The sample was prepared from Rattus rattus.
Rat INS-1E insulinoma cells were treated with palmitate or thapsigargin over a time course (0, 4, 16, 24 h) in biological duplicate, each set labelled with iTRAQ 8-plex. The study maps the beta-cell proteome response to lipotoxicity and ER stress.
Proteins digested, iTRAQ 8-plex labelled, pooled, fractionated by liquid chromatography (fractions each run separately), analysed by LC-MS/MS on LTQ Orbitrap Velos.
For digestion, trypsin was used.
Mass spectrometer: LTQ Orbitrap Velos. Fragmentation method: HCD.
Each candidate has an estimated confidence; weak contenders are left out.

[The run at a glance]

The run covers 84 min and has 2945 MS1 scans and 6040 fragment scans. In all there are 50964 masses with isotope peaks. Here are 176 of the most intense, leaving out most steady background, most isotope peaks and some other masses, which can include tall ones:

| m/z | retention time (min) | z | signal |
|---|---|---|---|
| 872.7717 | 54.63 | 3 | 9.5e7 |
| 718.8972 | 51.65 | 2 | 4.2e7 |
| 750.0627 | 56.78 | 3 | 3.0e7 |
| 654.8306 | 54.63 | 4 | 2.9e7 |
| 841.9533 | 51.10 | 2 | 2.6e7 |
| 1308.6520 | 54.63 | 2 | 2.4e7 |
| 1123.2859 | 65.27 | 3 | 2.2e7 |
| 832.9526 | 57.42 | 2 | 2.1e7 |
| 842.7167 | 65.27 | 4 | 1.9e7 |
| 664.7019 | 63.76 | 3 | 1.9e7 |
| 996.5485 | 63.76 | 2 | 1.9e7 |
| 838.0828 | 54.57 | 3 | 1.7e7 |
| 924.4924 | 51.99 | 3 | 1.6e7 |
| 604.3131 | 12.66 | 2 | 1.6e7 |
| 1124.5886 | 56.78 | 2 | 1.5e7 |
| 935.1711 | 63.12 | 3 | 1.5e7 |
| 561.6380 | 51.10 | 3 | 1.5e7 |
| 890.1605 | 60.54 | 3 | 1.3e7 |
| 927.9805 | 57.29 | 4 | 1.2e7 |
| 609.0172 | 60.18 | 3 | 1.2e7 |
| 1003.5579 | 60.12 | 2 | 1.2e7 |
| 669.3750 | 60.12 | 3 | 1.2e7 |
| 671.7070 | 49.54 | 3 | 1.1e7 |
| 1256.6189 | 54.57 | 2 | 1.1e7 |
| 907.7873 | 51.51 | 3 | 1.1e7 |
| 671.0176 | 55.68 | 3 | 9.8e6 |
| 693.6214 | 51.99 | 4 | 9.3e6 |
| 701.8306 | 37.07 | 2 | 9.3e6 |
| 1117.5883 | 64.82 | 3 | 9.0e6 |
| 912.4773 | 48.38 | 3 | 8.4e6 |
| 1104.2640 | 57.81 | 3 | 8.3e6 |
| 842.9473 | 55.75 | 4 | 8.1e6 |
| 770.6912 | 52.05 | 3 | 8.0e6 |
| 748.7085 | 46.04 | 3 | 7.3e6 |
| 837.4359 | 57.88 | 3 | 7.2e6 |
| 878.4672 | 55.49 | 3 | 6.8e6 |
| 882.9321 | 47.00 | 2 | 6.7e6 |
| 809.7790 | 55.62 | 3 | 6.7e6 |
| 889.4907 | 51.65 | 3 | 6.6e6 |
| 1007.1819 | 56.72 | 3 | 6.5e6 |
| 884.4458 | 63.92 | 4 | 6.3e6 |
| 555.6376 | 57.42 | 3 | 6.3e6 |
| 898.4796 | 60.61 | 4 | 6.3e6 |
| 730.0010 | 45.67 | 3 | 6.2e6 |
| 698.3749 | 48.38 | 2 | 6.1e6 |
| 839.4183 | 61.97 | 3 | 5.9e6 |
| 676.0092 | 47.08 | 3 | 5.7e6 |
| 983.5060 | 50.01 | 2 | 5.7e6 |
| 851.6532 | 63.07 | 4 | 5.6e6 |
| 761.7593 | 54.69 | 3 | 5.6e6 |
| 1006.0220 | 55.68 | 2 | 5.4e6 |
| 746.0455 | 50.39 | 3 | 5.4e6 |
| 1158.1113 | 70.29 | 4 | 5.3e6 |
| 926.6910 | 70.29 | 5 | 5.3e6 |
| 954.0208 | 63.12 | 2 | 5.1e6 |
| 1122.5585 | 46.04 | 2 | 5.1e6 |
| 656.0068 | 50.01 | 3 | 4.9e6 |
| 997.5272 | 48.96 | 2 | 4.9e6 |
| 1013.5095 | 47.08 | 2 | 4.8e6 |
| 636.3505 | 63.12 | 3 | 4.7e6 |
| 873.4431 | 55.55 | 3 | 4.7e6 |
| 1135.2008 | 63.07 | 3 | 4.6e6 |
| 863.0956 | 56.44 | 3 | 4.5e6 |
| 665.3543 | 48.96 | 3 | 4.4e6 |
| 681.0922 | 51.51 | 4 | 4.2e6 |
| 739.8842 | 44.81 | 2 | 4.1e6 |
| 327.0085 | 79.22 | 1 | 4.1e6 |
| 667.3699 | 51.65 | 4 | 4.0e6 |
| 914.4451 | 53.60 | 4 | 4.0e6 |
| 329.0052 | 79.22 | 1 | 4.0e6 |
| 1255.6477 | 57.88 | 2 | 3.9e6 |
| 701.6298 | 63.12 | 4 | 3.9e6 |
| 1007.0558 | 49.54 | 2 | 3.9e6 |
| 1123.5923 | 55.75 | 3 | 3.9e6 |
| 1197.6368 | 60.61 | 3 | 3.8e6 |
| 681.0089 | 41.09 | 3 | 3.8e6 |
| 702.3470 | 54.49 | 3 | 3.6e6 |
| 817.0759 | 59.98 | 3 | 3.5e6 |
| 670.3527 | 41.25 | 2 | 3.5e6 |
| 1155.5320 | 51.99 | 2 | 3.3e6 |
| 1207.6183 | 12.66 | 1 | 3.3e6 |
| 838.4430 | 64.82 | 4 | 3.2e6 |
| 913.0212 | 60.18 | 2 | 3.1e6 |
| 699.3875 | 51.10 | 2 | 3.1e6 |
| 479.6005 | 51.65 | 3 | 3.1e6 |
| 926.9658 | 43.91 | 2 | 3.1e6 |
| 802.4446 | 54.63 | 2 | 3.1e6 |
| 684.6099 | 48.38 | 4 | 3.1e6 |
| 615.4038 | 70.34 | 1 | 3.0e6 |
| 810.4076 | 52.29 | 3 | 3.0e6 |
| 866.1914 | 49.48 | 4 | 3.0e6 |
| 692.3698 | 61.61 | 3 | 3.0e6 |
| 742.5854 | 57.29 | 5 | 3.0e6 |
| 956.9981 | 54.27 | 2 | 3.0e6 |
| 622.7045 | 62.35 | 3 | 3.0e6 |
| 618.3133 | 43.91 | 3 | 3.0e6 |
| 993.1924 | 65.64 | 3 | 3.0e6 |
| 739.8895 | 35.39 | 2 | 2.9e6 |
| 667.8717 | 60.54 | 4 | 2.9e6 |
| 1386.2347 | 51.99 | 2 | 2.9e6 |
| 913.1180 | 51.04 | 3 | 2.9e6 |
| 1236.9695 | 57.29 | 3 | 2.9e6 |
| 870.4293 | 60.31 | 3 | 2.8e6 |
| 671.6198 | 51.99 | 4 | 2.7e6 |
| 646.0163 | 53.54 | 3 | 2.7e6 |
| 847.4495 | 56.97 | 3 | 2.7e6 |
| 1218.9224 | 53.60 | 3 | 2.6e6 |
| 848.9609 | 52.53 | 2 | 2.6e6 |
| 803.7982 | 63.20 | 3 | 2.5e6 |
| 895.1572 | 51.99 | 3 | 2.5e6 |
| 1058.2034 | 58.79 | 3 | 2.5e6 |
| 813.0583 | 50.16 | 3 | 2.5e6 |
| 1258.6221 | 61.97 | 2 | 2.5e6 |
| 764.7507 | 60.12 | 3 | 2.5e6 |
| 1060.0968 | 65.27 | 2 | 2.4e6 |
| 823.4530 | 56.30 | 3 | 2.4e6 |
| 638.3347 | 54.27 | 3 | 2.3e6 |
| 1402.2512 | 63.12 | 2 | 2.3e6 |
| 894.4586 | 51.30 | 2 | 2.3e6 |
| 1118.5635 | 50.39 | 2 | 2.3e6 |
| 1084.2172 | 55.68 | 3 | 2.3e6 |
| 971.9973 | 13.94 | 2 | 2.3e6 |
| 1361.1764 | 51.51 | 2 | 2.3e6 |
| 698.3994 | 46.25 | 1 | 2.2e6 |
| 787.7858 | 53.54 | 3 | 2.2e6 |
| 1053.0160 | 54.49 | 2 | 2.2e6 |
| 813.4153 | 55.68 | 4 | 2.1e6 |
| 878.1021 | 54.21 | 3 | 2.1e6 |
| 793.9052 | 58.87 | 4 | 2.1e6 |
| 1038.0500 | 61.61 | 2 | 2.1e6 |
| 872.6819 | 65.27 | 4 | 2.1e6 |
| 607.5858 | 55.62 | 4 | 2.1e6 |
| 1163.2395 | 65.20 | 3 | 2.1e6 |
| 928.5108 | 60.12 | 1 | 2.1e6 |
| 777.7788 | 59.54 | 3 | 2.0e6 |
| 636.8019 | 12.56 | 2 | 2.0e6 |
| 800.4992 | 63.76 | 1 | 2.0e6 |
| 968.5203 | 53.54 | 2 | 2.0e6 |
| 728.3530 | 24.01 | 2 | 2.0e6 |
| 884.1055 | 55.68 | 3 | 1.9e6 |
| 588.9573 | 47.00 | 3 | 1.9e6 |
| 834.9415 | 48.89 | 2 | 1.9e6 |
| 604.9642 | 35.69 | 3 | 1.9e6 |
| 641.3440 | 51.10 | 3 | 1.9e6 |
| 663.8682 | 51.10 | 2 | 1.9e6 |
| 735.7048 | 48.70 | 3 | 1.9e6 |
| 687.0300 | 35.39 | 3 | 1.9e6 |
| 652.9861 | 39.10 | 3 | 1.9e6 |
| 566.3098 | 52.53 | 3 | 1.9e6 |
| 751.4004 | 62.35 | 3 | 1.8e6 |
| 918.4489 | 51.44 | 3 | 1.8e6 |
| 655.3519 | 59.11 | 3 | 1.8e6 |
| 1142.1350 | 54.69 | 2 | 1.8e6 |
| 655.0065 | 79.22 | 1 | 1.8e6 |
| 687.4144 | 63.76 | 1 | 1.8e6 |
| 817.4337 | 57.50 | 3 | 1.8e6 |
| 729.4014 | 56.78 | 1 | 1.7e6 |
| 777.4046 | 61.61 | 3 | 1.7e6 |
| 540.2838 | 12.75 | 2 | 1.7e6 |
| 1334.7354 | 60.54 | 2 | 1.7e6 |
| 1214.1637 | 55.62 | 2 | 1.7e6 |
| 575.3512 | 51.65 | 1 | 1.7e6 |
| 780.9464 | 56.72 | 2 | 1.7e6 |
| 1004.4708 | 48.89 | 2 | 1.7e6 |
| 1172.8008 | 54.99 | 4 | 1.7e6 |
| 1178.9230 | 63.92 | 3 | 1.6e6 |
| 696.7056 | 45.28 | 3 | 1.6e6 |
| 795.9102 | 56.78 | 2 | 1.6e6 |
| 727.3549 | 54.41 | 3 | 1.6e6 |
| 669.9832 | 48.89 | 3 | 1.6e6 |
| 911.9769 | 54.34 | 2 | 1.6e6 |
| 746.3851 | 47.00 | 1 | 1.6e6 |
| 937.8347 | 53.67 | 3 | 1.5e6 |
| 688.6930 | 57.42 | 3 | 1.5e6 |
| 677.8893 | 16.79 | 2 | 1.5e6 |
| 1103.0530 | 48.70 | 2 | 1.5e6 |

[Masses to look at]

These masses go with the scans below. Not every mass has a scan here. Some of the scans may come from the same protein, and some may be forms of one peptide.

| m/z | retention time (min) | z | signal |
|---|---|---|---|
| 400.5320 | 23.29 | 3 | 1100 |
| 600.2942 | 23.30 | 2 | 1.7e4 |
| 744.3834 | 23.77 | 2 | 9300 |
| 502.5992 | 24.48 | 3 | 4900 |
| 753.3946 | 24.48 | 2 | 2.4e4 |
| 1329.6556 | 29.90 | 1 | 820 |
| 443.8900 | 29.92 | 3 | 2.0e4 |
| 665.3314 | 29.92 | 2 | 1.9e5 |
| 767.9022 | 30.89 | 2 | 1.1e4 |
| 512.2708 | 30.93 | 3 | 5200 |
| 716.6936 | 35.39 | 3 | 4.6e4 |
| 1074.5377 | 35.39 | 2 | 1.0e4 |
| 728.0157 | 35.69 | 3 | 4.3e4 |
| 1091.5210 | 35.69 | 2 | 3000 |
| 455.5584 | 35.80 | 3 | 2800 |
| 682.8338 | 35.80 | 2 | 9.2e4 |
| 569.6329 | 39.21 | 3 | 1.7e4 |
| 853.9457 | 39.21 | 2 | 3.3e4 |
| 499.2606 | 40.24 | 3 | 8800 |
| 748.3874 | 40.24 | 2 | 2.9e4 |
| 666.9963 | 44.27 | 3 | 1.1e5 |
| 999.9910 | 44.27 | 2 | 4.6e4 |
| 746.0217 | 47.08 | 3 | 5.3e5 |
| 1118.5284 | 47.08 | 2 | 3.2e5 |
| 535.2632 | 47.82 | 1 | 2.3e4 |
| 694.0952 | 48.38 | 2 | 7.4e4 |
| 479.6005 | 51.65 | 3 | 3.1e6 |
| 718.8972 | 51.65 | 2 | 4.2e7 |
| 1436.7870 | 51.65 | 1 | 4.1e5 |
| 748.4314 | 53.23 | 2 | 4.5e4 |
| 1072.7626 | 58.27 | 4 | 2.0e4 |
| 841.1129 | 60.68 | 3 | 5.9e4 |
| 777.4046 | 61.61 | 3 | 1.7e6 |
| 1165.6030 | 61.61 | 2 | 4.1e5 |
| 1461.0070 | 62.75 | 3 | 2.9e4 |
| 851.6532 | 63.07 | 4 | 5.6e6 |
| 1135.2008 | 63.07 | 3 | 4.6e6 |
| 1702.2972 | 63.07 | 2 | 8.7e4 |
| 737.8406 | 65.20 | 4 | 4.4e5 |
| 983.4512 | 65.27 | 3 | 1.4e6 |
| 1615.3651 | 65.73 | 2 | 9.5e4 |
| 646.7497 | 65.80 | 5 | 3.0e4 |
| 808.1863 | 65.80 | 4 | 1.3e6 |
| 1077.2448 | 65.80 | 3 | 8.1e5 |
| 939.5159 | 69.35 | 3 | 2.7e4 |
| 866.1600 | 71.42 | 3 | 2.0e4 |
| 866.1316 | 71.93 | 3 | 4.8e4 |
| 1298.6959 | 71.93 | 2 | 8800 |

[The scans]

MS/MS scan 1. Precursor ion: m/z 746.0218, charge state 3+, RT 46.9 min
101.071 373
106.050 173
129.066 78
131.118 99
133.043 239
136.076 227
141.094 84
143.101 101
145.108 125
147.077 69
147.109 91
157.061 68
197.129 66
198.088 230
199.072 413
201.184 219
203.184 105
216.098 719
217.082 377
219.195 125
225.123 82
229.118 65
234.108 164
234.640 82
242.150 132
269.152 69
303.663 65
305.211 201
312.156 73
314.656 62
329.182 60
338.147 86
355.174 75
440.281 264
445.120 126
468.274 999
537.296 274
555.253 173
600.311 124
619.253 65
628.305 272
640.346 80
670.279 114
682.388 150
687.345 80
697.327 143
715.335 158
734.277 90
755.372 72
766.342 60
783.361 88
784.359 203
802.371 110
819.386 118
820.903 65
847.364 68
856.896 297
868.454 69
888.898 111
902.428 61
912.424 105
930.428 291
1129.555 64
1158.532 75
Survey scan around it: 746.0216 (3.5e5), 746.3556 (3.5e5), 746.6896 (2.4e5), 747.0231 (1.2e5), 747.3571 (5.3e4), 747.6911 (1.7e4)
Fragment assignments:
  106.050 y1
  234.108 y2
  468.274 b1
  628.305 b2
  715.335 b3
  802.371 b4
  930.428 b5
  1158.532 b7
  888.898 b12^2
  216.098 y2-H2O
  217.082 y2-NH3
  329.182 y3-H2O
  1129.555 y10-CH4SO
  697.327 b3-H2O
  784.359 b4-H2O
  912.424 b5-H2O
  440.281 a1
  600.311 a2
  687.345 a3
  902.428 a5
  229.118 internal ID
  242.150 internal QI
  101.071 immonium Q
  133.043 immonium C(cam)
  136.076 immonium Y
  305.211 intact tag
Interpretation: (+304.21)-YC(+57.02)SSQIDAEM(+15.99)RDILQS
Estimated confidence: confident
Source protein: Vitamin D-binding protein (Gc, P04276, Rattus norvegicus)

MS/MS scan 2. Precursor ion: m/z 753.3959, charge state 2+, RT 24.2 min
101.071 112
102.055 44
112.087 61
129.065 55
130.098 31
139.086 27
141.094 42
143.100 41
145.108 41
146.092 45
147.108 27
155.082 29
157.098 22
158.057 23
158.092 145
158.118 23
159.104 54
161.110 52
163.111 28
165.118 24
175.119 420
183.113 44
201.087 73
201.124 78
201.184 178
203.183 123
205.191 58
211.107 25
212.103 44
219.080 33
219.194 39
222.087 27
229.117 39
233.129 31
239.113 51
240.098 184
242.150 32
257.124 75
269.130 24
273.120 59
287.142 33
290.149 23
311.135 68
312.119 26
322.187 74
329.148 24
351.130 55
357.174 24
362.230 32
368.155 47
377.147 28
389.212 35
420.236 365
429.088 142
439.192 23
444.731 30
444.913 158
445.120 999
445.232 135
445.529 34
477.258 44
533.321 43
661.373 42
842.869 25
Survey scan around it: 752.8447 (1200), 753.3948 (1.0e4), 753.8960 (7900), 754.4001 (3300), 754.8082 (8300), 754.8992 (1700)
Fragment assignments:
  175.119 y1
  290.149 y2
  389.212 y3
  420.236 b1
  533.321 b2
  661.373 b3
  158.092 y1-NH3
  273.120 y2-NH3
  311.135 internal QAE-H2O
  329.148 internal QAE
  101.071 immonium Q
  102.055 immonium E
  112.087 immonium R-NH3
Interpretation: (+304.21)-DLQQQAEVDR
Estimated confidence: confident
Source protein: Receptor-type tyrosine-protein phosphatase N2 (Ptprn2, Q63475, Rattus norvegicus)

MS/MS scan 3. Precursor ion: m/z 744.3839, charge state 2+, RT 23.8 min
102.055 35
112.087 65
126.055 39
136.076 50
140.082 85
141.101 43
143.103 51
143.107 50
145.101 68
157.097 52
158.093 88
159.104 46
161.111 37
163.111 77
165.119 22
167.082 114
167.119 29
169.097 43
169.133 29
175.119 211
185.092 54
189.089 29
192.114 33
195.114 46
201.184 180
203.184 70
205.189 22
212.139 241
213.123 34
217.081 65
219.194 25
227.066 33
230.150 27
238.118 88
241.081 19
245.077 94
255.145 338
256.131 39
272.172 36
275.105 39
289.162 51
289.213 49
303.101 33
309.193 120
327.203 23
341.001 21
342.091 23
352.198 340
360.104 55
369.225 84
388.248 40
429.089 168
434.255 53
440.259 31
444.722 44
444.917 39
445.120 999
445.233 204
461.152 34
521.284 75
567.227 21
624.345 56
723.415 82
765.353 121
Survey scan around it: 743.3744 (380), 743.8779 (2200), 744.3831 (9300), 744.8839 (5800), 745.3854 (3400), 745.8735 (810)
Fragment assignments:
  175.119 y1
  272.172 y2
  369.225 y3
  440.259 y4
  624.345 y6
  723.415 y7
  521.284 b2
  765.353 b4
  158.093 y1-NH3
  255.145 y2-NH3
  352.198 y3-NH3
  238.118 internal PSA-H2O
  256.131 internal PSA
  342.091 internal DED-H2O
  360.104 internal DED
  102.055 immonium E
  112.087 immonium R-NH3
Interpretation: (+304.21)-TDEDVPSAPPR
Estimated confidence: confident
Source protein: Receptor-type tyrosine-protein phosphatase S (Ptprs, Q64605, Rattus norvegicus)

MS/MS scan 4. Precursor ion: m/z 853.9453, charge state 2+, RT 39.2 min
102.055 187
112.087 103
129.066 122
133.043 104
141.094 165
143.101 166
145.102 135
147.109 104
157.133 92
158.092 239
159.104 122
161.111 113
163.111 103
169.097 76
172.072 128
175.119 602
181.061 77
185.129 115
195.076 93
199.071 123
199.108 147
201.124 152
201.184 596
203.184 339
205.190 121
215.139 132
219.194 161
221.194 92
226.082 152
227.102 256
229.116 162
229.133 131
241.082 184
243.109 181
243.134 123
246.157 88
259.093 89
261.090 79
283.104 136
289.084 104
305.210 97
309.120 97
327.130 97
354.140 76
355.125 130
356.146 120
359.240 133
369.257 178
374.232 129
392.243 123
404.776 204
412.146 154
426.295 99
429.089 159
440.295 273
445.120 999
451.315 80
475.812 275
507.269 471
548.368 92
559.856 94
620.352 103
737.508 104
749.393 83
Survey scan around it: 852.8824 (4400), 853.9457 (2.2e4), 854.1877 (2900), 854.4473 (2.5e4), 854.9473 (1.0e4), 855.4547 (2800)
Fragment assignments:
  175.119 y1
  246.157 y2
  359.240 y3
  392.243 b1
  507.269 b2
  620.352 b3
  749.393 b4
  158.092 y1-NH3
  229.133 y2-NH3
  102.055 immonium E
  112.087 immonium R-NH3
  305.210 intact tag
Interpretation: (+304.21)-SDIEENGAVEIAR
Estimated confidence: confident
Source protein: cAMP-dependent protein kinase type II-beta regulatory subunit (Prkar2b, P12369, Rattus norvegicus)

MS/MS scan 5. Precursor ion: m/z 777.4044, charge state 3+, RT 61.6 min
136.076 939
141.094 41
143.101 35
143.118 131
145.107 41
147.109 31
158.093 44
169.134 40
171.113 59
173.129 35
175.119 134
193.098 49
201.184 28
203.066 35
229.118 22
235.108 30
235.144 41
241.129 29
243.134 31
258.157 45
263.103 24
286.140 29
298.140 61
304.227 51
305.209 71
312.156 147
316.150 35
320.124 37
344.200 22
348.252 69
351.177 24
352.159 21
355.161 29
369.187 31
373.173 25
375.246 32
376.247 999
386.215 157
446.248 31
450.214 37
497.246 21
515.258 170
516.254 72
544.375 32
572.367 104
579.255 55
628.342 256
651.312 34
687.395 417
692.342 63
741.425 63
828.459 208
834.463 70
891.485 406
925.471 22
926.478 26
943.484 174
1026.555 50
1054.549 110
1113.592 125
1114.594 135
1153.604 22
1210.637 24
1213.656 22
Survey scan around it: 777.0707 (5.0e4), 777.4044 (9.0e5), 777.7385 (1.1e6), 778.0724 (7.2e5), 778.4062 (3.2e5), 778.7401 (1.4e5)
Fragment assignments:
  175.119 y1
  450.214 y3
  579.255 y4
  692.342 y5
  376.247 b1
  572.367 b3
  687.395 b4
  834.463 b5
  891.485 b6
  1054.549 b7
  1153.604 b8
  1210.637 b9
  158.093 y1-NH3
  258.157 y2-CH4SO
  386.215 y3-CH4SO
  515.258 y4-CH4SO
  628.342 y5-CH4SO
  741.425 y6-CH4SO
  828.459 y7-CH4SO
  943.484 y8-CH4SO
  1113.592 y10-CH4SO
  348.252 a1
  544.375 a3
  1026.555 a7
  143.118 internal GI-CO
  171.113 internal GI
  203.066 internal DS
  229.118 internal ID
  235.108 internal DF-CO
  243.134 internal LE
  263.103 internal DF
  286.140 internal GID
  298.140 internal IDS-H2O
  312.156 internal PVD
  316.150 internal IDS
  320.124 internal DFG
  373.173 internal GIDS
  136.076 immonium Y
  305.209 intact tag
  516.254 y4-CH4SO isotope
  1114.594 y10-CH4SO isotope
Interpretation: (+304.21)-APVDFGYVGIDSILEQM(+15.99)R
Estimated confidence: confident
Source protein: Septin-9 (Septin9, Q9QZR6, Rattus norvegicus)

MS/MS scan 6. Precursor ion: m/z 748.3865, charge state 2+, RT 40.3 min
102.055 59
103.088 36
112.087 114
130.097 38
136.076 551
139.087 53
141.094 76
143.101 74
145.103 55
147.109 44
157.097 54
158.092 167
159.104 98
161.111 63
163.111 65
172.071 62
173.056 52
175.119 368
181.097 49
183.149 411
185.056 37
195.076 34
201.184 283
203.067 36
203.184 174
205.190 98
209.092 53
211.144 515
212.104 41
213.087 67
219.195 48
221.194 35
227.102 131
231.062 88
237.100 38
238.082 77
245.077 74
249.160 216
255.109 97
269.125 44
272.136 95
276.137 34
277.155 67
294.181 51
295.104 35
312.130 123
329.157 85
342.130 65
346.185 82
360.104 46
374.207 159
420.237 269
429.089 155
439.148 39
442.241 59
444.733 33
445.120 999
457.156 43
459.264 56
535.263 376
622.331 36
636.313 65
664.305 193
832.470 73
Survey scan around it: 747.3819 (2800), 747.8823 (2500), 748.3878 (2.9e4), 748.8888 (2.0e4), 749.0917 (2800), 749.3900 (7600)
Fragment assignments:
  175.119 y1
  346.185 y3
  459.264 y4
  622.331 y5
  832.470 y7
  420.237 b1
  535.263 b2
  664.305 b3
  158.092 y1-NH3
  272.136 y2-NH3
  329.157 y3-NH3
  442.241 y4-NH3
  636.313 a3
  342.130 internal DEP
  374.207 internal PLY
  102.055 immonium E
  112.087 immonium R-NH3
  136.076 immonium Y
Interpretation: (+304.21)-DDEPLYIGNR
Estimated confidence: confident
Source protein: Neurofascin (Nfasc, P97685, Rattus norvegicus)

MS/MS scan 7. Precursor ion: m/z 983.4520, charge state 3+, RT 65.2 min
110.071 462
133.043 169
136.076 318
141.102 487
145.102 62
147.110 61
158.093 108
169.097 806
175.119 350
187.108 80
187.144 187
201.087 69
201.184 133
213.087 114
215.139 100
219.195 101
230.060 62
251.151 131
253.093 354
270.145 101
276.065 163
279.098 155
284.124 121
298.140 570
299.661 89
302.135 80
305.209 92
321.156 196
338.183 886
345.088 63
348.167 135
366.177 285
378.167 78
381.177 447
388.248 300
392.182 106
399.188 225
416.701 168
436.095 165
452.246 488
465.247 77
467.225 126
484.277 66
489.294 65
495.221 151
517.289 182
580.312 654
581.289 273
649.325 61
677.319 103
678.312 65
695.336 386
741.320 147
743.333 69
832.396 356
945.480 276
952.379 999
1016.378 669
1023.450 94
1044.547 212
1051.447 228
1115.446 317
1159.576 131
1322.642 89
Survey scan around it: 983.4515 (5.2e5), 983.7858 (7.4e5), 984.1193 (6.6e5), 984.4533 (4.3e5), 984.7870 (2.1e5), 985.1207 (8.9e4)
Fragment assignments:
  175.119 y1
  338.183 y2
  467.225 y3
  580.312 y4
  695.336 y5
  832.396 y6
  416.701 y6^2
  945.480 y7
  1044.547 y8
  1159.576 y9
  1322.642 y10
  452.246 b1
  581.289 b2
  741.320 b3
  1016.378 b5
  1115.446 b6
  158.093 y1-NH3
  321.156 y2-NH3
  677.319 y5-H2O
  678.312 y5-NH3
  517.289 b2-CH4SO
  952.379 b5-CH4SO
  1051.447 b6-CH4SO
  141.102 internal PA-CO
  169.097 internal PA
  187.144 internal TL-CO
  201.087 internal AE
  215.139 internal TL
  251.151 internal LH
  253.093 internal HD
  276.065 internal C(+57.02)D
  279.098 internal YD
  284.124 internal AET-H2O
  298.140 internal PAE
  302.135 internal AET
  366.177 internal LHD
  378.167 internal YDV
  392.182 internal LYD
  399.188 internal PAET
  436.095 internal C(+57.02)C(+57.02)D
  465.247 internal DVLH
  495.221 internal HDIE
  110.071 immonium H
  133.043 immonium C(cam)
  136.076 immonium Y
  305.209 intact tag
Interpretation: (+304.21)-M(+15.99)EC(+57.02)C(+57.02)DVPAETLYDVLHDIEYR
Estimated confidence: confident
Source protein: StAR-related lipid transfer domain containing 10 (Stard10, Q5BJN1, Rattus norvegicus)

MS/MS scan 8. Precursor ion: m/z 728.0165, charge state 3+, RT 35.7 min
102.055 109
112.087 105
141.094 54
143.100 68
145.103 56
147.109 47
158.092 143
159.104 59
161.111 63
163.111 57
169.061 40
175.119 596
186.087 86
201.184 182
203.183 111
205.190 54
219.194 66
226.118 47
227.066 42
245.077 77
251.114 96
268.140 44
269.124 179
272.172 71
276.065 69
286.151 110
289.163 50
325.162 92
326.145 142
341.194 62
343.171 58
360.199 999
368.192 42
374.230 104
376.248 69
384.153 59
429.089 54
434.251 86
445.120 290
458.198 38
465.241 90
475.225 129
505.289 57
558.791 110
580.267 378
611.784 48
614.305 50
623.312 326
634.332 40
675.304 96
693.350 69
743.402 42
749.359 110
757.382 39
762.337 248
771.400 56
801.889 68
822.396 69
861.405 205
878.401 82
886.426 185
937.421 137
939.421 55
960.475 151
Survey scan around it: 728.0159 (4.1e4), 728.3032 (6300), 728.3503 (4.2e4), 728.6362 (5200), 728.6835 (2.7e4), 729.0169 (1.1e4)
Fragment assignments:
  175.119 y1
  360.199 y3
  475.225 y4
  675.304 y6
  762.337 y7
  861.405 y8
  960.475 y9
  558.791 y10^2
  623.312 y11^2
  801.889 y14^2
  465.241 b1
  580.267 b2
  693.350 b3
  822.396 b4
  937.421 b5
  611.784 b7^2
  158.092 y1-NH3
  286.151 y2-NH3
  343.171 y3-NH3
  458.198 y4-NH3
  614.305 y11-H2O^2
  186.087 internal GQ
  227.066 internal ED-H2O
  245.077 internal ED
  102.055 immonium E
  112.087 immonium R-NH3
Interpretation: (+304.21)-C(+57.02)DLEDERVVSAEDGQR
Estimated confidence: confident
Source protein: GTP-binding protein Rab-3D (Rab3d, Q63942, Rattus norvegicus)

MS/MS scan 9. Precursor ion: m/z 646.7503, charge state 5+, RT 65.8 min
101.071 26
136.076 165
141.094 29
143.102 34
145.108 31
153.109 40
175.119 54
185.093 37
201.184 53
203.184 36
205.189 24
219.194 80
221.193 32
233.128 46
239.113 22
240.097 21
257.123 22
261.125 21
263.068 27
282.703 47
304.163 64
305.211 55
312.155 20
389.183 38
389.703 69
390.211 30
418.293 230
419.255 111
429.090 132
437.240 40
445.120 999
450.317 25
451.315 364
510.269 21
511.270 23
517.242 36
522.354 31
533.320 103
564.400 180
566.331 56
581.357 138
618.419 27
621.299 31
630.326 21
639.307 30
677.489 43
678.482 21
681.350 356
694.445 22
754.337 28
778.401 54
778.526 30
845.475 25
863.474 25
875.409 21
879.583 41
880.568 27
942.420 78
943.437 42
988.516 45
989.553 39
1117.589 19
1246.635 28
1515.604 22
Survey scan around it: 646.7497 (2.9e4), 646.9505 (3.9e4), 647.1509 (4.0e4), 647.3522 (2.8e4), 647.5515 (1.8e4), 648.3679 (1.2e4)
Fragment assignments:
  451.315 y1
  564.400 y2
  282.703 y2^2
  677.489 y3
  778.526 y4
  879.583 y5
  419.255 b1
  566.331 b2
  681.350 b3
  778.401 b4
  988.516 b6
  1117.589 b7
  1246.635 b8
  389.183 internal PYQ
  437.240 internal PPIE
  517.242 internal PYQQ
  630.326 internal PYQQL
  101.071 immonium Q
  136.076 immonium Y
  305.211 intact tag
  678.482 y3 isotope
Interpretation: (+304.21)-NFDPPIEEFNDPYQQLVTTLIK(+304.21)
Estimated confidence: confident
Source protein: Prenylcysteine oxidase 1 (Pcyox1, Q99ML5, Rattus norvegicus)

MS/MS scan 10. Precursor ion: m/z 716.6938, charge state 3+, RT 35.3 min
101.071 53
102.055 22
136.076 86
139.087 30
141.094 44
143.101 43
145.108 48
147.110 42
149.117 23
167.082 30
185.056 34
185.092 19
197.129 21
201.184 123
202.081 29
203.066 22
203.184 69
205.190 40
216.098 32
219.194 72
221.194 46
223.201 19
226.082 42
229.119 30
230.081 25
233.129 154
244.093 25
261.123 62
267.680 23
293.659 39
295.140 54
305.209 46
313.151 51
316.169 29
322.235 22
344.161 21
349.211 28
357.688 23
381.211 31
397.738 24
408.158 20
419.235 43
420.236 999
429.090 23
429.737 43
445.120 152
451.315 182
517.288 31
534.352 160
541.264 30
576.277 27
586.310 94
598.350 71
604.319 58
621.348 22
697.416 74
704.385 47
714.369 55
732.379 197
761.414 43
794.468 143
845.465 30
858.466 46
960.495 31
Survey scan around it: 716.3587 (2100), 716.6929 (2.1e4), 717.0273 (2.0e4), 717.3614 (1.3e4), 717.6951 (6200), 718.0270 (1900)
Fragment assignments:
  451.315 y1
  598.350 y2
  761.414 y3
  381.211 y3^2
  858.466 y4
  429.737 y4^2
  420.236 b1
  517.288 b2
  604.319 b3
  732.379 b4
  845.465 b5
  960.495 b6
  534.352 y2-CH4SO
  697.416 y3-CH4SO
  349.211 y3-CH4SO^2
  794.468 y4-CH4SO
  397.738 y4-CH4SO^2
  586.310 b3-H2O
  714.369 b4-H2O
  704.385 a4
  167.082 internal PS-H2O
  185.056 internal DS-H2O
  185.092 internal PS
  202.081 internal SN
  203.066 internal DS
  216.098 internal SQ
  226.082 internal NE-H2O
  229.119 internal ID
  233.129 internal PY-CO
  244.093 internal NE
  261.123 internal PY
  295.140 internal PSQ-H2O
  313.151 internal PSQ
  408.158 internal PYM(+15.99)
  541.264 internal PSQID
  101.071 immonium Q
  102.055 immonium E
  136.076 immonium Y
  305.209 intact tag
Interpretation: (+304.21)-DPSQIDSNEPYM(+15.99)K(+304.21)
Estimated confidence: confident
Source protein: Eukaryotic translation initiation factor 3 subunit I (Eif3i, B0BNA7, Rattus norvegicus)

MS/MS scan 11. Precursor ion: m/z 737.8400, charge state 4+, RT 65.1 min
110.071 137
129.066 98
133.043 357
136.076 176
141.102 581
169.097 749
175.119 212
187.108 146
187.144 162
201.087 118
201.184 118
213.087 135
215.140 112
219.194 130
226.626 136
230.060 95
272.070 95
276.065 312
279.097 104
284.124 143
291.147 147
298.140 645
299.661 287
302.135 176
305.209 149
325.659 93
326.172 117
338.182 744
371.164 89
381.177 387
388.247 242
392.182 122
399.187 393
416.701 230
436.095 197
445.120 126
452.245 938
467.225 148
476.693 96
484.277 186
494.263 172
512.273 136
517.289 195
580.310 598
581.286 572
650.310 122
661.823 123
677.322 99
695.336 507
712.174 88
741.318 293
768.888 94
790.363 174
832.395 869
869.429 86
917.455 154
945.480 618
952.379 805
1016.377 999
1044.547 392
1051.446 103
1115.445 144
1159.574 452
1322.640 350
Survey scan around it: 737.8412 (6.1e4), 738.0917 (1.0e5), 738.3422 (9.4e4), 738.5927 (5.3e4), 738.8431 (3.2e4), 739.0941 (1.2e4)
The same neutral mass as scan 7, in a different charge state and at about the same time. Recurring here: scan 7's y4, y5, y6, y6^2, y7, y8, y9 and y10.
Fragment assignments:
  175.119 y1
  338.182 y2
  467.225 y3
  580.310 y4
  695.336 y5
  832.395 y6
  416.701 y6^2
  945.480 y7
  1044.547 y8
  1159.574 y9
  1322.640 y10
  661.823 y10^2
  768.888 y12^2
  917.455 y15^2
  452.245 b1
  581.286 b2
  741.318 b3
  1016.377 b5
  1115.445 b6
  677.322 y5-H2O
  517.289 b2-CH4SO
  952.379 b5-CH4SO
  1051.446 b6-CH4SO
  141.102 internal PA-CO
  169.097 internal PA
  187.144 internal TL-CO
  201.087 internal AE
  215.140 internal TL
  276.065 internal C(+57.02)D
  279.097 internal YD
  284.124 internal AET-H2O
  298.140 internal PAE
  302.135 internal AET
  392.182 internal LYD
  399.187 internal PAET
  436.095 internal C(+57.02)C(+57.02)D
  512.273 internal PAETL
  110.071 immonium H
  133.043 immonium C(cam)
  136.076 immonium Y
  305.209 intact tag
Interpretation: (+304.21)-M(+15.99)EC(+57.02)C(+57.02)DVPAETLYDVLHDIEYR
Estimated confidence: confident
Source protein: StAR-related lipid transfer domain containing 10 (Stard10, Q5BJN1, Rattus norvegicus)

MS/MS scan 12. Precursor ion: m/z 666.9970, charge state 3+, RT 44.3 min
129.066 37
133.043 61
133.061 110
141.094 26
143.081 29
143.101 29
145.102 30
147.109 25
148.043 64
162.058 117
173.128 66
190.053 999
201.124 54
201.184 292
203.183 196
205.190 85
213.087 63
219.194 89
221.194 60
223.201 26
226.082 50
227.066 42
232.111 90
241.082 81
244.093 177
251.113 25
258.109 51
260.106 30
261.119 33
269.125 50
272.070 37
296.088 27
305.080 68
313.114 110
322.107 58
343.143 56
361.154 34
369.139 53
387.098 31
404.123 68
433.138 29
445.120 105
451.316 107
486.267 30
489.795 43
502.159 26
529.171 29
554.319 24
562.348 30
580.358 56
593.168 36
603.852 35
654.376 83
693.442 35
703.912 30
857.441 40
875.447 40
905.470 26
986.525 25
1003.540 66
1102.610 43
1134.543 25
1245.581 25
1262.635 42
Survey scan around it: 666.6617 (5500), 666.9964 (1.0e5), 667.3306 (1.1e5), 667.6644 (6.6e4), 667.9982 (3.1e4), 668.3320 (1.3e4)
Fragment assignments:
  451.316 y1
  580.358 y2
  693.442 y3
  489.795 y5^2
  554.319 y6^2
  603.852 y7^2
  654.376 y8^2
  703.912 y9^2
  905.470 y12^2
  190.053 b1
  305.080 b2
  433.138 b3
  593.168 b4
  562.348 y2-H2O
  241.082 b2-CH4SO
  369.139 b3-CH4SO
  529.171 b4-CH4SO
  162.058 a1
  343.143 internal C(+57.02)VT-H2O
  361.154 internal C(+57.02)VT
  404.123 internal DQC(+57.02)
  486.267 internal TVER
  133.043 immonium C(cam)
Interpretation: (+42.01)-M(+15.99)DQC(+57.02)VTVERELEK(+304.21)
Estimated confidence: confident
Source protein: Required for meiotic nuclear division 5 homolog A (Rmnd5a, A0ABK0M194, Rattus norvegicus)

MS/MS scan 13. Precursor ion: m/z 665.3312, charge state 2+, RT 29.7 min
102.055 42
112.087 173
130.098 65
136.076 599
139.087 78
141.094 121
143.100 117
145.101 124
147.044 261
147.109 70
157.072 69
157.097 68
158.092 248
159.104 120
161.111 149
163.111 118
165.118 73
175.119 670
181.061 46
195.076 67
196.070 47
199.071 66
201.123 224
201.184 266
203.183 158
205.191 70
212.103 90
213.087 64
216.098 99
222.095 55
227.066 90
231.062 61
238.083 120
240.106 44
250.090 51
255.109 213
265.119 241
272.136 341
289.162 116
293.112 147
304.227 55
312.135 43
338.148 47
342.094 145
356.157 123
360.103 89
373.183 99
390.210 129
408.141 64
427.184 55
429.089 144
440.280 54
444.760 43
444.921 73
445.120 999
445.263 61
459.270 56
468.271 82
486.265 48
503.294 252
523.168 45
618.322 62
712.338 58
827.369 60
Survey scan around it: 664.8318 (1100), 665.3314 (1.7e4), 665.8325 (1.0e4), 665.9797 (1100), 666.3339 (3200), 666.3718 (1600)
Fragment assignments:
  175.119 y1
  289.162 y2
  390.210 y3
  503.294 y4
  618.322 y5
  468.271 b1
  712.338 b3
  827.369 b4
  158.092 y1-NH3
  272.136 y2-NH3
  373.183 y3-NH3
  486.265 y4-NH3
  440.280 a1
  342.094 internal EDD-H2O
  360.103 internal EDD
  102.055 immonium E
  112.087 immonium R-NH3
  136.076 immonium Y
Interpretation: (+304.21)-YEDDITNR
Estimated confidence: confident
Source protein: Vacuolar protein sorting 13 homolog A (Vps13a, A0A8I5ZVN0, Rattus norvegicus)

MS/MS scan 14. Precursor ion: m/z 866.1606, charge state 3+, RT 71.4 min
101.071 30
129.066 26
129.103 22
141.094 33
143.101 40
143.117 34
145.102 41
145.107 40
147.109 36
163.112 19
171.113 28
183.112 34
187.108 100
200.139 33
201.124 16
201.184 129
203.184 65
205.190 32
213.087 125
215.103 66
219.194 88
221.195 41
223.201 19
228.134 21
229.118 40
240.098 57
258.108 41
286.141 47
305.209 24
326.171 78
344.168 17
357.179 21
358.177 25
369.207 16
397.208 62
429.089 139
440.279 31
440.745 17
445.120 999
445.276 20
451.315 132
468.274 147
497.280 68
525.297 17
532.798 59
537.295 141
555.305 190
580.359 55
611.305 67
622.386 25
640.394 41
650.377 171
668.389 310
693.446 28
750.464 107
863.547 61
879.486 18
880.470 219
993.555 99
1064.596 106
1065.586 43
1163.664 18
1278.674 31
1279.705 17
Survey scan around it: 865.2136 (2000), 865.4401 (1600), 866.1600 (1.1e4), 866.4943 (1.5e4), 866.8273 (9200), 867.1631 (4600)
Fragment assignments:
  451.315 y1
  580.359 y2
  693.446 y3
  750.464 y4
  863.547 y5
  468.274 b1
  555.305 b2
  668.389 b3
  880.470 b5
  993.555 b6
  1064.596 b7
  1163.664 b8
  1278.674 b9
  537.295 b2-H2O
  650.377 b3-H2O
  440.279 a1
  640.394 a3
  286.141 internal AVD
  326.171 internal IPD
  357.179 internal VEQ
  397.208 internal PDLA
  611.305 internal PDLAVD
  101.071 immonium Q
  305.209 intact tag
  1065.586 b7 isotope
Interpretation: (+304.21)-YSIPDLAVDVEQVIGLEK(+304.21)
Estimated confidence: confident
Source protein: Rap guanine nucleotide exchange factor 2 (Rapgef2, F1M386, Rattus norvegicus)

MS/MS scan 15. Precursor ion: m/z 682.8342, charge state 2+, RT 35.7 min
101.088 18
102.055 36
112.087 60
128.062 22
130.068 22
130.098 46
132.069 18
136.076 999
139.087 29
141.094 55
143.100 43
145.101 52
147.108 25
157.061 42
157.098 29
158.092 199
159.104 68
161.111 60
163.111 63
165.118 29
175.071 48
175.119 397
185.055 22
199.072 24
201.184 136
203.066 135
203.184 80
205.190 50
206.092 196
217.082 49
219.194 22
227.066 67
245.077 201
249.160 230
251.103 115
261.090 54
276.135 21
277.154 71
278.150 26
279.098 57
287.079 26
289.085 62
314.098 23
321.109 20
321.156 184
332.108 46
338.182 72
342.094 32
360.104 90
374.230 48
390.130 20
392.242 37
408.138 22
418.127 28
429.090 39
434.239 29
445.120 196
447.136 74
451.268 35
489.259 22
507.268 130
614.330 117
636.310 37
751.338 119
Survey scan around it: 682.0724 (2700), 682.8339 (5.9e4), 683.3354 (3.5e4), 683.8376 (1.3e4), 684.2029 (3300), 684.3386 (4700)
Fragment assignments:
  175.119 y1
  338.182 y2
  451.268 y3
  614.330 y4
  392.242 b1
  507.268 b2
  636.310 b3
  751.338 b4
  158.092 y1-NH3
  321.156 y2-NH3
  434.239 y3-NH3
  489.259 b2-H2O
  217.082 internal DE-CO
  227.066 internal DE-H2O
  245.077 internal DE
  249.160 internal YL-CO
  251.103 internal DY-CO
  277.154 internal YL
  279.098 internal DY
  342.094 internal DED-H2O
  360.104 internal DED
  390.130 internal EDY-H2O
  408.138 internal EDY
  102.055 immonium E
  112.087 immonium R-NH3
  136.076 immonium Y
Interpretation: (+304.21)-SDEDYLYR
Estimated confidence: confident
Source protein: NADPH--cytochrome P450 reductase (Por, P00388, Rattus norvegicus)

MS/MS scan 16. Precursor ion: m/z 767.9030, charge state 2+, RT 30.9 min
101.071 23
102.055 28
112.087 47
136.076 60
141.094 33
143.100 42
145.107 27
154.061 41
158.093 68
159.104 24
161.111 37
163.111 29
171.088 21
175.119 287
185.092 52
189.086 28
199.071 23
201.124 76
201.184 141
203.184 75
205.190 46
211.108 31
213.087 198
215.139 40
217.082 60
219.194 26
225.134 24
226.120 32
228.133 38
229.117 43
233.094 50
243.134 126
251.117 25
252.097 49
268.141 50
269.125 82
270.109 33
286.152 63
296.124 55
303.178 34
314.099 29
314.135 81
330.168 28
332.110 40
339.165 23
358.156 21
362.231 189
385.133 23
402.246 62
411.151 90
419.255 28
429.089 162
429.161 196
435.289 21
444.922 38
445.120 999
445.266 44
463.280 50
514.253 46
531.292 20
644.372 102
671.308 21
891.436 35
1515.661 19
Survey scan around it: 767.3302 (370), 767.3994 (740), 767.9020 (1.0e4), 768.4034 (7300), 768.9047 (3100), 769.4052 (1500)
Fragment assignments:
  175.119 y1
  303.178 y2
  402.246 y3
  531.292 y4
  644.372 y5
  362.231 b1
  463.280 b2
  891.436 b6
  158.093 y1-NH3
  286.152 y2-NH3
  445.266 b2-H2O
  435.289 a2
  296.124 internal TPD-H2O
  314.099 internal DTD-H2O
  314.135 internal TPD
  330.168 internal TDL
  332.110 internal DTD
  358.156 internal DLE
  429.161 internal PDTD
  101.071 immonium Q
  102.055 immonium E
  112.087 immonium R-NH3
Interpretation: (+304.21)-GTPDTDLEVQR
Estimated confidence: confident
Source protein: Ataxin 1 like (Atxn1l, D3ZBC4, Rattus norvegicus)

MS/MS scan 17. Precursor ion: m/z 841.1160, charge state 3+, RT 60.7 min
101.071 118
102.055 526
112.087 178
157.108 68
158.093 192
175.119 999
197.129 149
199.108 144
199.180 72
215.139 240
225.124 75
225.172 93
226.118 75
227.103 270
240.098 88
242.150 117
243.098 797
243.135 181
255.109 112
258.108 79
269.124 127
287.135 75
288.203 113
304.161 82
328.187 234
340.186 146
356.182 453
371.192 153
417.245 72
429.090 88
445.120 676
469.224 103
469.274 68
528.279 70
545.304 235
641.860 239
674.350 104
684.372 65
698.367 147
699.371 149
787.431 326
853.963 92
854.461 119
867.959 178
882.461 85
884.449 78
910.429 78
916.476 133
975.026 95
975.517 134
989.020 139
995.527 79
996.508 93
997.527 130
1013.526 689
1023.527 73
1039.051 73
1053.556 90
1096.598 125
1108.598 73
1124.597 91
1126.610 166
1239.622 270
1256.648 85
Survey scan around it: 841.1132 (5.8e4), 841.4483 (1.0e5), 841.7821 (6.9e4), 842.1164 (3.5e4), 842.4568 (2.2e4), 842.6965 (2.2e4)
Fragment assignments:
  175.119 y1
  304.161 y2
  417.245 y3
  545.304 y4
  674.350 y5
  787.431 y6
  916.476 y7
  1013.526 y8
  1126.610 y9
  641.860 y10^2
  699.371 y11^2
  243.098 b2
  356.182 b3
  882.461 b7
  1124.597 b9
  1239.622 b10
  698.367 b11^2
  867.959 b14^2
  989.020 b16^2
  157.108 y1-H2O
  158.093 y1-NH3
  287.135 y2-NH3
  528.279 y4-NH3
  996.508 y8-NH3
  1108.598 y9-H2O
  328.187 a3
  854.461 a7
  1096.598 a9
  199.108 internal PE-CO
  215.139 internal EI-CO
  225.124 internal EI-H2O
  227.103 internal PE
  240.098 internal QE-H2O
  242.150 internal IQ
  243.135 internal EI
  258.108 internal QE
  340.186 internal IPE
  371.192 internal IQE
  469.224 internal PELE
  101.071 immonium Q
  102.055 immonium E
  112.087 immonium R-NH3
Interpretation: (+42.01)-AEIIQERIEDRIPELEQLER
Estimated confidence: confident
Source protein: UTP6 small subunit processome component (Utp6, F1M805, Rattus norvegicus)

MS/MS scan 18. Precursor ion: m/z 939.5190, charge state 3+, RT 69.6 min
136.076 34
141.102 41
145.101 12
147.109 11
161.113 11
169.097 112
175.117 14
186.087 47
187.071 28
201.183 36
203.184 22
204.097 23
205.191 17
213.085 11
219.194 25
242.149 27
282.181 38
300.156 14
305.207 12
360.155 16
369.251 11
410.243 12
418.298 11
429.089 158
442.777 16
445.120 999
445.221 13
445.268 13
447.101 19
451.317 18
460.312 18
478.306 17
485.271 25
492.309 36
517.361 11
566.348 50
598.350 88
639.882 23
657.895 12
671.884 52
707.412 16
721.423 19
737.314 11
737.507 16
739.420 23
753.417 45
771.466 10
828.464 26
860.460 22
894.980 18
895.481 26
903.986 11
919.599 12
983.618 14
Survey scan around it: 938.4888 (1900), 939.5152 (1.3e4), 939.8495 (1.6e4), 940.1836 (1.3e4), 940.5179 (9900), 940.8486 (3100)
Fragment assignments:
  204.097 y2
  485.271 y5
  598.350 y6
  737.507 b1
  442.777 b2^2
  983.618 b3
  492.309 b3^2
  671.884 b6^2
  753.417 b7^2
  860.460 b9^2
  903.986 b10^2
  186.087 y2-H2O
  187.071 y2-NH3
  300.156 y3-NH3
  894.980 b10-H2O^2
  895.481 b10-NH3^2
  136.076 immonium Y
  305.207 intact tag
Interpretation: (+304.21)-K(+304.21)M(+15.99)VPDFYVDSIADLLPALQG
Estimated confidence: fairly confident
Source protein: Glycerol-3-phosphate phosphatase (Pgp, D3ZDK7, Rattus norvegicus)

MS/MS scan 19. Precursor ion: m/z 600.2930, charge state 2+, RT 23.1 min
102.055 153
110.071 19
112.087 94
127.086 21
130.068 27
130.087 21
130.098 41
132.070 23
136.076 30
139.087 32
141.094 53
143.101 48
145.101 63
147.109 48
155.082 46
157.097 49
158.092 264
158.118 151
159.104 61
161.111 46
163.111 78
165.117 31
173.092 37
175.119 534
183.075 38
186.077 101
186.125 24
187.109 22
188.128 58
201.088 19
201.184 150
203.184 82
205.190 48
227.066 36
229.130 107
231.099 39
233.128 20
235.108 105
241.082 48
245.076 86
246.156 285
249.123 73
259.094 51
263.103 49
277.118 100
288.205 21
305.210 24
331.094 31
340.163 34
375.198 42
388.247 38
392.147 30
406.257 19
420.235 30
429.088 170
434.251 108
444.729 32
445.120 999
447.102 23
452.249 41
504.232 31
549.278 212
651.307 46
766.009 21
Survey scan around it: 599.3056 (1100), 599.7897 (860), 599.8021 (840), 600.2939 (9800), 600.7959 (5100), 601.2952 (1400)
Fragment assignments:
  175.119 y1
  246.156 y2
  375.198 y3
  504.232 y4
  651.307 y5
  434.251 b1
  549.278 b2
  158.092 y1-NH3
  229.130 y2-NH3
  406.257 a1
  392.147 internal DFE
  102.055 immonium E
  112.087 immonium R-NH3
  305.210 intact tag
Interpretation: (+304.21)-EDFEEAR
Estimated confidence: fairly confident
Source protein: Argininosuccinate synthase (Ass1, P09034, Rattus norvegicus)

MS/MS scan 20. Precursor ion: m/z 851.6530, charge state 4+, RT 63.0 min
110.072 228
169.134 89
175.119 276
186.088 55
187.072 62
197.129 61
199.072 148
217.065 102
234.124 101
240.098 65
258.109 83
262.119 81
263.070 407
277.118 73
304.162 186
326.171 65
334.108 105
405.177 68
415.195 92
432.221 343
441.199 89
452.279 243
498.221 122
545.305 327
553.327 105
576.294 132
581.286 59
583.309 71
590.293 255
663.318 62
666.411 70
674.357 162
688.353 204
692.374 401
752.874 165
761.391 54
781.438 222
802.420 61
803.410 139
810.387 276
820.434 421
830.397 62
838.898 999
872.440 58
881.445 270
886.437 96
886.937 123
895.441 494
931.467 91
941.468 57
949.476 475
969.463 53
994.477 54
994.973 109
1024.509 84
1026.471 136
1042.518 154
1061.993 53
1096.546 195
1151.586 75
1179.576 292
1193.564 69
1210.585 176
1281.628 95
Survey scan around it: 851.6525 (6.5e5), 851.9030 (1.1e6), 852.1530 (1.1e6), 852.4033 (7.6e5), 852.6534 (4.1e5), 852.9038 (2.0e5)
Fragment assignments:
  175.119 y1
  304.162 y2
  432.221 y3
  545.305 y4
  692.374 y5
  820.434 y6
  949.476 y7
  1096.546 y8
  1210.585 y9
  1281.628 y10
  452.279 b1
  553.327 b2
  666.411 b3
  781.438 b4
  941.468 b5
  1042.518 b6
  1179.576 b7
  590.293 b7^2
  688.353 b9^2
  752.874 b10^2
  810.387 b11^2
  838.898 b12^2
  895.441 b13^2
  1026.471 b15^2
  1061.993 b16^2
  415.195 y3-NH3
  674.357 y5-H2O
  802.420 y6-H2O
  803.410 y6-NH3
  931.467 y7-H2O
  1193.564 y9-NH3
  1024.509 b6-H2O
  581.286 b7-H2O^2
  886.437 b13-H2O^2
  1151.586 a7
  169.134 internal PV-CO
  186.088 internal AN
  187.072 internal DA
  197.129 internal PV
  234.124 internal NF-CO
  240.098 internal EQ-H2O
  258.109 internal EQ
  262.119 internal NF
  263.070 internal M(+15.99)D
  277.118 internal FE
  326.171 internal PVE
  334.108 internal M(+15.99)DA
  405.177 internal FEQ
  441.199 internal PVED
  498.221 internal PVEDG
  110.072 immonium H
  886.937 b13-H2O^2 isotope
Interpretation: (+304.21)-FTLDC(+57.02)THPVEDGIM(+15.99)DAANFEQFLQER
Estimated confidence: confident
Source protein: Large ribosomal subunit protein eL22 (Rpl22, P47198, Rattus norvegicus)

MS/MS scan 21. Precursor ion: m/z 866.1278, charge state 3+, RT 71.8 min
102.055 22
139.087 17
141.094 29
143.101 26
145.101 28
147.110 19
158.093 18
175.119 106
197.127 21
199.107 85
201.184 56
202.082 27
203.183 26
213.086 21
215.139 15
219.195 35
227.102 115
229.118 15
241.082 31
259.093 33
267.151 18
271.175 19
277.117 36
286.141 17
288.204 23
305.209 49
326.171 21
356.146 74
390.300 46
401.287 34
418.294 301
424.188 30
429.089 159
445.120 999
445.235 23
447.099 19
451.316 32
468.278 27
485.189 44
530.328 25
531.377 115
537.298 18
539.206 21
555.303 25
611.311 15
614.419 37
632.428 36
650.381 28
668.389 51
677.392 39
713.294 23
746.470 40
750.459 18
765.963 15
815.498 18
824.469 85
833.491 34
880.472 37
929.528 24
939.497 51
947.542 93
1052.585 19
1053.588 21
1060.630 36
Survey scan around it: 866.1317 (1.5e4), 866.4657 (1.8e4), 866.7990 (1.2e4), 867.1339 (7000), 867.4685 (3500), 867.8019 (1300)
Fragment assignments:
  175.119 y1
  288.204 y2
  401.287 y3
  530.328 y4
  677.392 y5
  824.469 y6
  939.497 y7
  1052.585 y8
  418.294 b1
  531.377 b2
  632.428 b3
  746.470 b4
  833.491 b5
  947.542 b6
  1060.630 b7
  158.093 y1-NH3
  271.175 y2-NH3
  614.419 b3-H2O
  815.498 b5-H2O
  929.528 b6-H2O
  390.300 a1
  356.146 internal PEE
  424.188 internal FFE
  485.189 internal PEEE
  539.206 internal DFFE
  713.294 internal PEEELD
  102.055 immonium E
  305.209 intact tag
  1053.588 y8 isotope
Interpretation: (+304.21)-ILTNSNLPEEELDFFEILR
Estimated confidence: confident
Source protein: poly(A)-specific ribonuclease (Cnot7, A0ABZ3NNN6, Rattus norvegicus)

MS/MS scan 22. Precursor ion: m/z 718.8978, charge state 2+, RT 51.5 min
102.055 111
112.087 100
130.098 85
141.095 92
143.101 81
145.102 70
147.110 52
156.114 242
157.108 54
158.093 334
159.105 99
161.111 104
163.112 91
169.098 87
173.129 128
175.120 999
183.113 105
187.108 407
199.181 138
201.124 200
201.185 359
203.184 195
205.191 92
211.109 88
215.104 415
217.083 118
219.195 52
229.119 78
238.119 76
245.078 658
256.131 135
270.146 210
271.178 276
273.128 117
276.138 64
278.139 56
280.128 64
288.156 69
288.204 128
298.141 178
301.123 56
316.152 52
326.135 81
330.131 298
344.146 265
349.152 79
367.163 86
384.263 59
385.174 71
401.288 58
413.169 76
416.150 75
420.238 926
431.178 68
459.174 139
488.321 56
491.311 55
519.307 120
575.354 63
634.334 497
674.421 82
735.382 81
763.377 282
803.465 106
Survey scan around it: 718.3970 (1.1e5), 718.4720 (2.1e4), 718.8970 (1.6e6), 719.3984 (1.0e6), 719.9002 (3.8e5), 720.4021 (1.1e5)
Fragment assignments:
  175.120 y1
  288.204 y2
  401.288 y3
  488.321 y4
  575.354 y5
  674.421 y6
  803.465 y7
  420.238 b1
  519.307 b2
  634.334 b3
  763.377 b4
  157.108 y1-H2O
  158.093 y1-NH3
  271.178 y2-NH3
  384.263 y3-NH3
  491.311 a2
  735.382 a4
  270.146 internal SSL-H2O
  288.156 internal SSL
  298.141 internal EVS-H2O
  316.152 internal EVS
  326.135 internal VDE-H2O
  344.146 internal VDE
  431.178 internal DEVS
  102.055 immonium E
  112.087 immonium R-NH3
Interpretation: (+304.21)-DVDEVSSLLR
Estimated confidence: confident
Source protein: T-complex protein 1 subunit theta (Cct8, D4ACB8, Rattus norvegicus)

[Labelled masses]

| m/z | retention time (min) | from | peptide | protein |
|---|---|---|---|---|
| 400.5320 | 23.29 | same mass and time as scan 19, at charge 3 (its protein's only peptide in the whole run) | (+304.21)-EDFEEAR | Ass1 (rests on one peptide) |
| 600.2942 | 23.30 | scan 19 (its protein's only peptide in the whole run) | (+304.21)-EDFEEAR | Ass1 (rests on one peptide) |
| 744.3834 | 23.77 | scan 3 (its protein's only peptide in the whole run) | (+304.21)-TDEDVPSAPPR | Ptprs (rests on one peptide) |
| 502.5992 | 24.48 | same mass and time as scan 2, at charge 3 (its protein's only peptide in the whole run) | (+304.21)-DLQQQAEVDR | Ptprn2 (rests on one peptide) |
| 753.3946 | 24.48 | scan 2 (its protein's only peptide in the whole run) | (+304.21)-DLQQQAEVDR | Ptprn2 (rests on one peptide) |
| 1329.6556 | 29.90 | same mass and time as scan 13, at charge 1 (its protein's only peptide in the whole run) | (+304.21)-YEDDITNR | Vps13a (rests on one peptide) |
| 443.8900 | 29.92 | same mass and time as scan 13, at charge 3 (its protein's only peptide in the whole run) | (+304.21)-YEDDITNR | Vps13a (rests on one peptide) |
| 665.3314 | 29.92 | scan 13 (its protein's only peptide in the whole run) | (+304.21)-YEDDITNR | Vps13a (rests on one peptide) |
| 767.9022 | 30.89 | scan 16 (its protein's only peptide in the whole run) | (+304.21)-GTPDTDLEVQR | Atxn1l (rests on one peptide) |
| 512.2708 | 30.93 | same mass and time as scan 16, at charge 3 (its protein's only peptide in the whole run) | (+304.21)-GTPDTDLEVQR | Atxn1l (rests on one peptide) |
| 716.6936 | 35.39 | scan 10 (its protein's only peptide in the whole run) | (+304.21)-DPSQIDSNEPYM(+15.99)K(+304.21) | Eif3i (rests on one peptide) |
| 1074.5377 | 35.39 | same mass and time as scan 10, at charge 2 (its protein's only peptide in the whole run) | (+304.21)-DPSQIDSNEPYM(+15.99)K(+304.21) | Eif3i (rests on one peptide) |
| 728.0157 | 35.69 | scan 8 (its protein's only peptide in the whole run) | (+304.21)-C(+57.02)DLEDERVVSAEDGQR | Rab3d (rests on one peptide) |
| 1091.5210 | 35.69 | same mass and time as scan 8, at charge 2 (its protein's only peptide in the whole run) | (+304.21)-C(+57.02)DLEDERVVSAEDGQR | Rab3d (rests on one peptide) |
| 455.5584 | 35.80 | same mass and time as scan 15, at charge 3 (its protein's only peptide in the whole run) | (+304.21)-SDEDYLYR | Por (rests on one peptide) |
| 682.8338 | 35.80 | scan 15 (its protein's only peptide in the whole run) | (+304.21)-SDEDYLYR | Por (rests on one peptide) |
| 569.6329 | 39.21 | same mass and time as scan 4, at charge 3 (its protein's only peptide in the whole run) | (+304.21)-SDIEENGAVEIAR | Prkar2b (rests on one peptide) |
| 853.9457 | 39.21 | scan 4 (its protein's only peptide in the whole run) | (+304.21)-SDIEENGAVEIAR | Prkar2b (rests on one peptide) |
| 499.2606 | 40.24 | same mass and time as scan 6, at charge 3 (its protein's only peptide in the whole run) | (+304.21)-DDEPLYIGNR | Nfasc (rests on one peptide) |
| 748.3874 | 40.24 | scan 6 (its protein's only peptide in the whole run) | (+304.21)-DDEPLYIGNR | Nfasc (rests on one peptide) |
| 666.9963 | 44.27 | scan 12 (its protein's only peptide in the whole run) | (+42.01)-M(+15.99)DQC(+57.02)VTVERELEK(+304.21) | Rmnd5a (rests on one peptide) |
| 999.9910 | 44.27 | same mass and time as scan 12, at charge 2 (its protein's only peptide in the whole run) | (+42.01)-M(+15.99)DQC(+57.02)VTVERELEK(+304.21) | Rmnd5a (rests on one peptide) |
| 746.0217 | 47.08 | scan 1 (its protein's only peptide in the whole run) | (+304.21)-YC(+57.02)SSQIDAEM(+15.99)RDILQS | Gc (rests on one peptide) |
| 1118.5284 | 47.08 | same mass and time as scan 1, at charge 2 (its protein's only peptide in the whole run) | (+304.21)-YC(+57.02)SSQIDAEM(+15.99)RDILQS | Gc (rests on one peptide) |
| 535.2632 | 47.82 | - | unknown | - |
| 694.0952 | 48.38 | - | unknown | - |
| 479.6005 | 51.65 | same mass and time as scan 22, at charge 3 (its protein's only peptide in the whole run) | (+304.21)-DVDEVSSLLR | Cct8 (rests on one peptide) |
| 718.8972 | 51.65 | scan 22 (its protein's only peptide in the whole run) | (+304.21)-DVDEVSSLLR | Cct8 (rests on one peptide) |
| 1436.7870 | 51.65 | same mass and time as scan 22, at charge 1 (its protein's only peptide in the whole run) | (+304.21)-DVDEVSSLLR | Cct8 (rests on one peptide) |
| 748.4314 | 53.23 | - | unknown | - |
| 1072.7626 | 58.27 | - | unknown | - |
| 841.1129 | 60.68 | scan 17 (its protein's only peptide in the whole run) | (+42.01)-AEIIQERIEDRIPELEQLER | Utp6 (rests on one peptide) |
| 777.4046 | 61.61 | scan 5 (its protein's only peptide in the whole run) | (+304.21)-APVDFGYVGIDSILEQM(+15.99)R | Septin9 (rests on one peptide) |
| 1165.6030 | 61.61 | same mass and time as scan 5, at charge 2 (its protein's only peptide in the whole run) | (+304.21)-APVDFGYVGIDSILEQM(+15.99)R | Septin9 (rests on one peptide) |
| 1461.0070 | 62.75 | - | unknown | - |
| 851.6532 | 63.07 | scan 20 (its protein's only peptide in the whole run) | (+304.21)-FTLDC(+57.02)THPVEDGIM(+15.99)DAANFEQFLQER | Rpl22 (rests on one peptide) |
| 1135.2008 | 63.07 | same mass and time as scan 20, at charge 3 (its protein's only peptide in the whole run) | (+304.21)-FTLDC(+57.02)THPVEDGIM(+15.99)DAANFEQFLQER | Rpl22 (rests on one peptide) |
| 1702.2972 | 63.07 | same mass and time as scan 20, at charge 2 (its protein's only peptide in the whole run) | (+304.21)-FTLDC(+57.02)THPVEDGIM(+15.99)DAANFEQFLQER | Rpl22 (rests on one peptide) |
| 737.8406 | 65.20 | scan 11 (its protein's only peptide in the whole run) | (+304.21)-M(+15.99)EC(+57.02)C(+57.02)DVPAETLYDVLHDIEYR | Stard10 (rests on one peptide) |
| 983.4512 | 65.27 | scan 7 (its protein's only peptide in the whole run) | (+304.21)-M(+15.99)EC(+57.02)C(+57.02)DVPAETLYDVLHDIEYR | Stard10 (rests on one peptide) |
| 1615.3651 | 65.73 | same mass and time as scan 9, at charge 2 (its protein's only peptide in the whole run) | (+304.21)-NFDPPIEEFNDPYQQLVTTLIK(+304.21) | Pcyox1 (rests on one peptide) |
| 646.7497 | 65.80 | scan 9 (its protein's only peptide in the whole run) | (+304.21)-NFDPPIEEFNDPYQQLVTTLIK(+304.21) | Pcyox1 (rests on one peptide) |
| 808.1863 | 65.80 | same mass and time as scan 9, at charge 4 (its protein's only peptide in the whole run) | (+304.21)-NFDPPIEEFNDPYQQLVTTLIK(+304.21) | Pcyox1 (rests on one peptide) |
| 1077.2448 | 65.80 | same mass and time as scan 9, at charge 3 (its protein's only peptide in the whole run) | (+304.21)-NFDPPIEEFNDPYQQLVTTLIK(+304.21) | Pcyox1 (rests on one peptide) |
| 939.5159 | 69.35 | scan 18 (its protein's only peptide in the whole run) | (+304.21)-K(+304.21)M(+15.99)VPDFYVDSIADLLPALQG | Pgp (rests on one peptide) |
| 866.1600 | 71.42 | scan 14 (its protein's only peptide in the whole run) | (+304.21)-YSIPDLAVDVEQVIGLEK(+304.21) | Rapgef2 (rests on one peptide) |
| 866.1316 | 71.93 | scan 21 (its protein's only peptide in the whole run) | (+304.21)-ILTNSNLPEEELDFFEILR | Cnot7 (rests on one peptide) |
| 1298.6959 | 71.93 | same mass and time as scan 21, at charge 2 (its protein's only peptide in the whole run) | (+304.21)-ILTNSNLPEEELDFFEILR | Cnot7 (rests on one peptide) |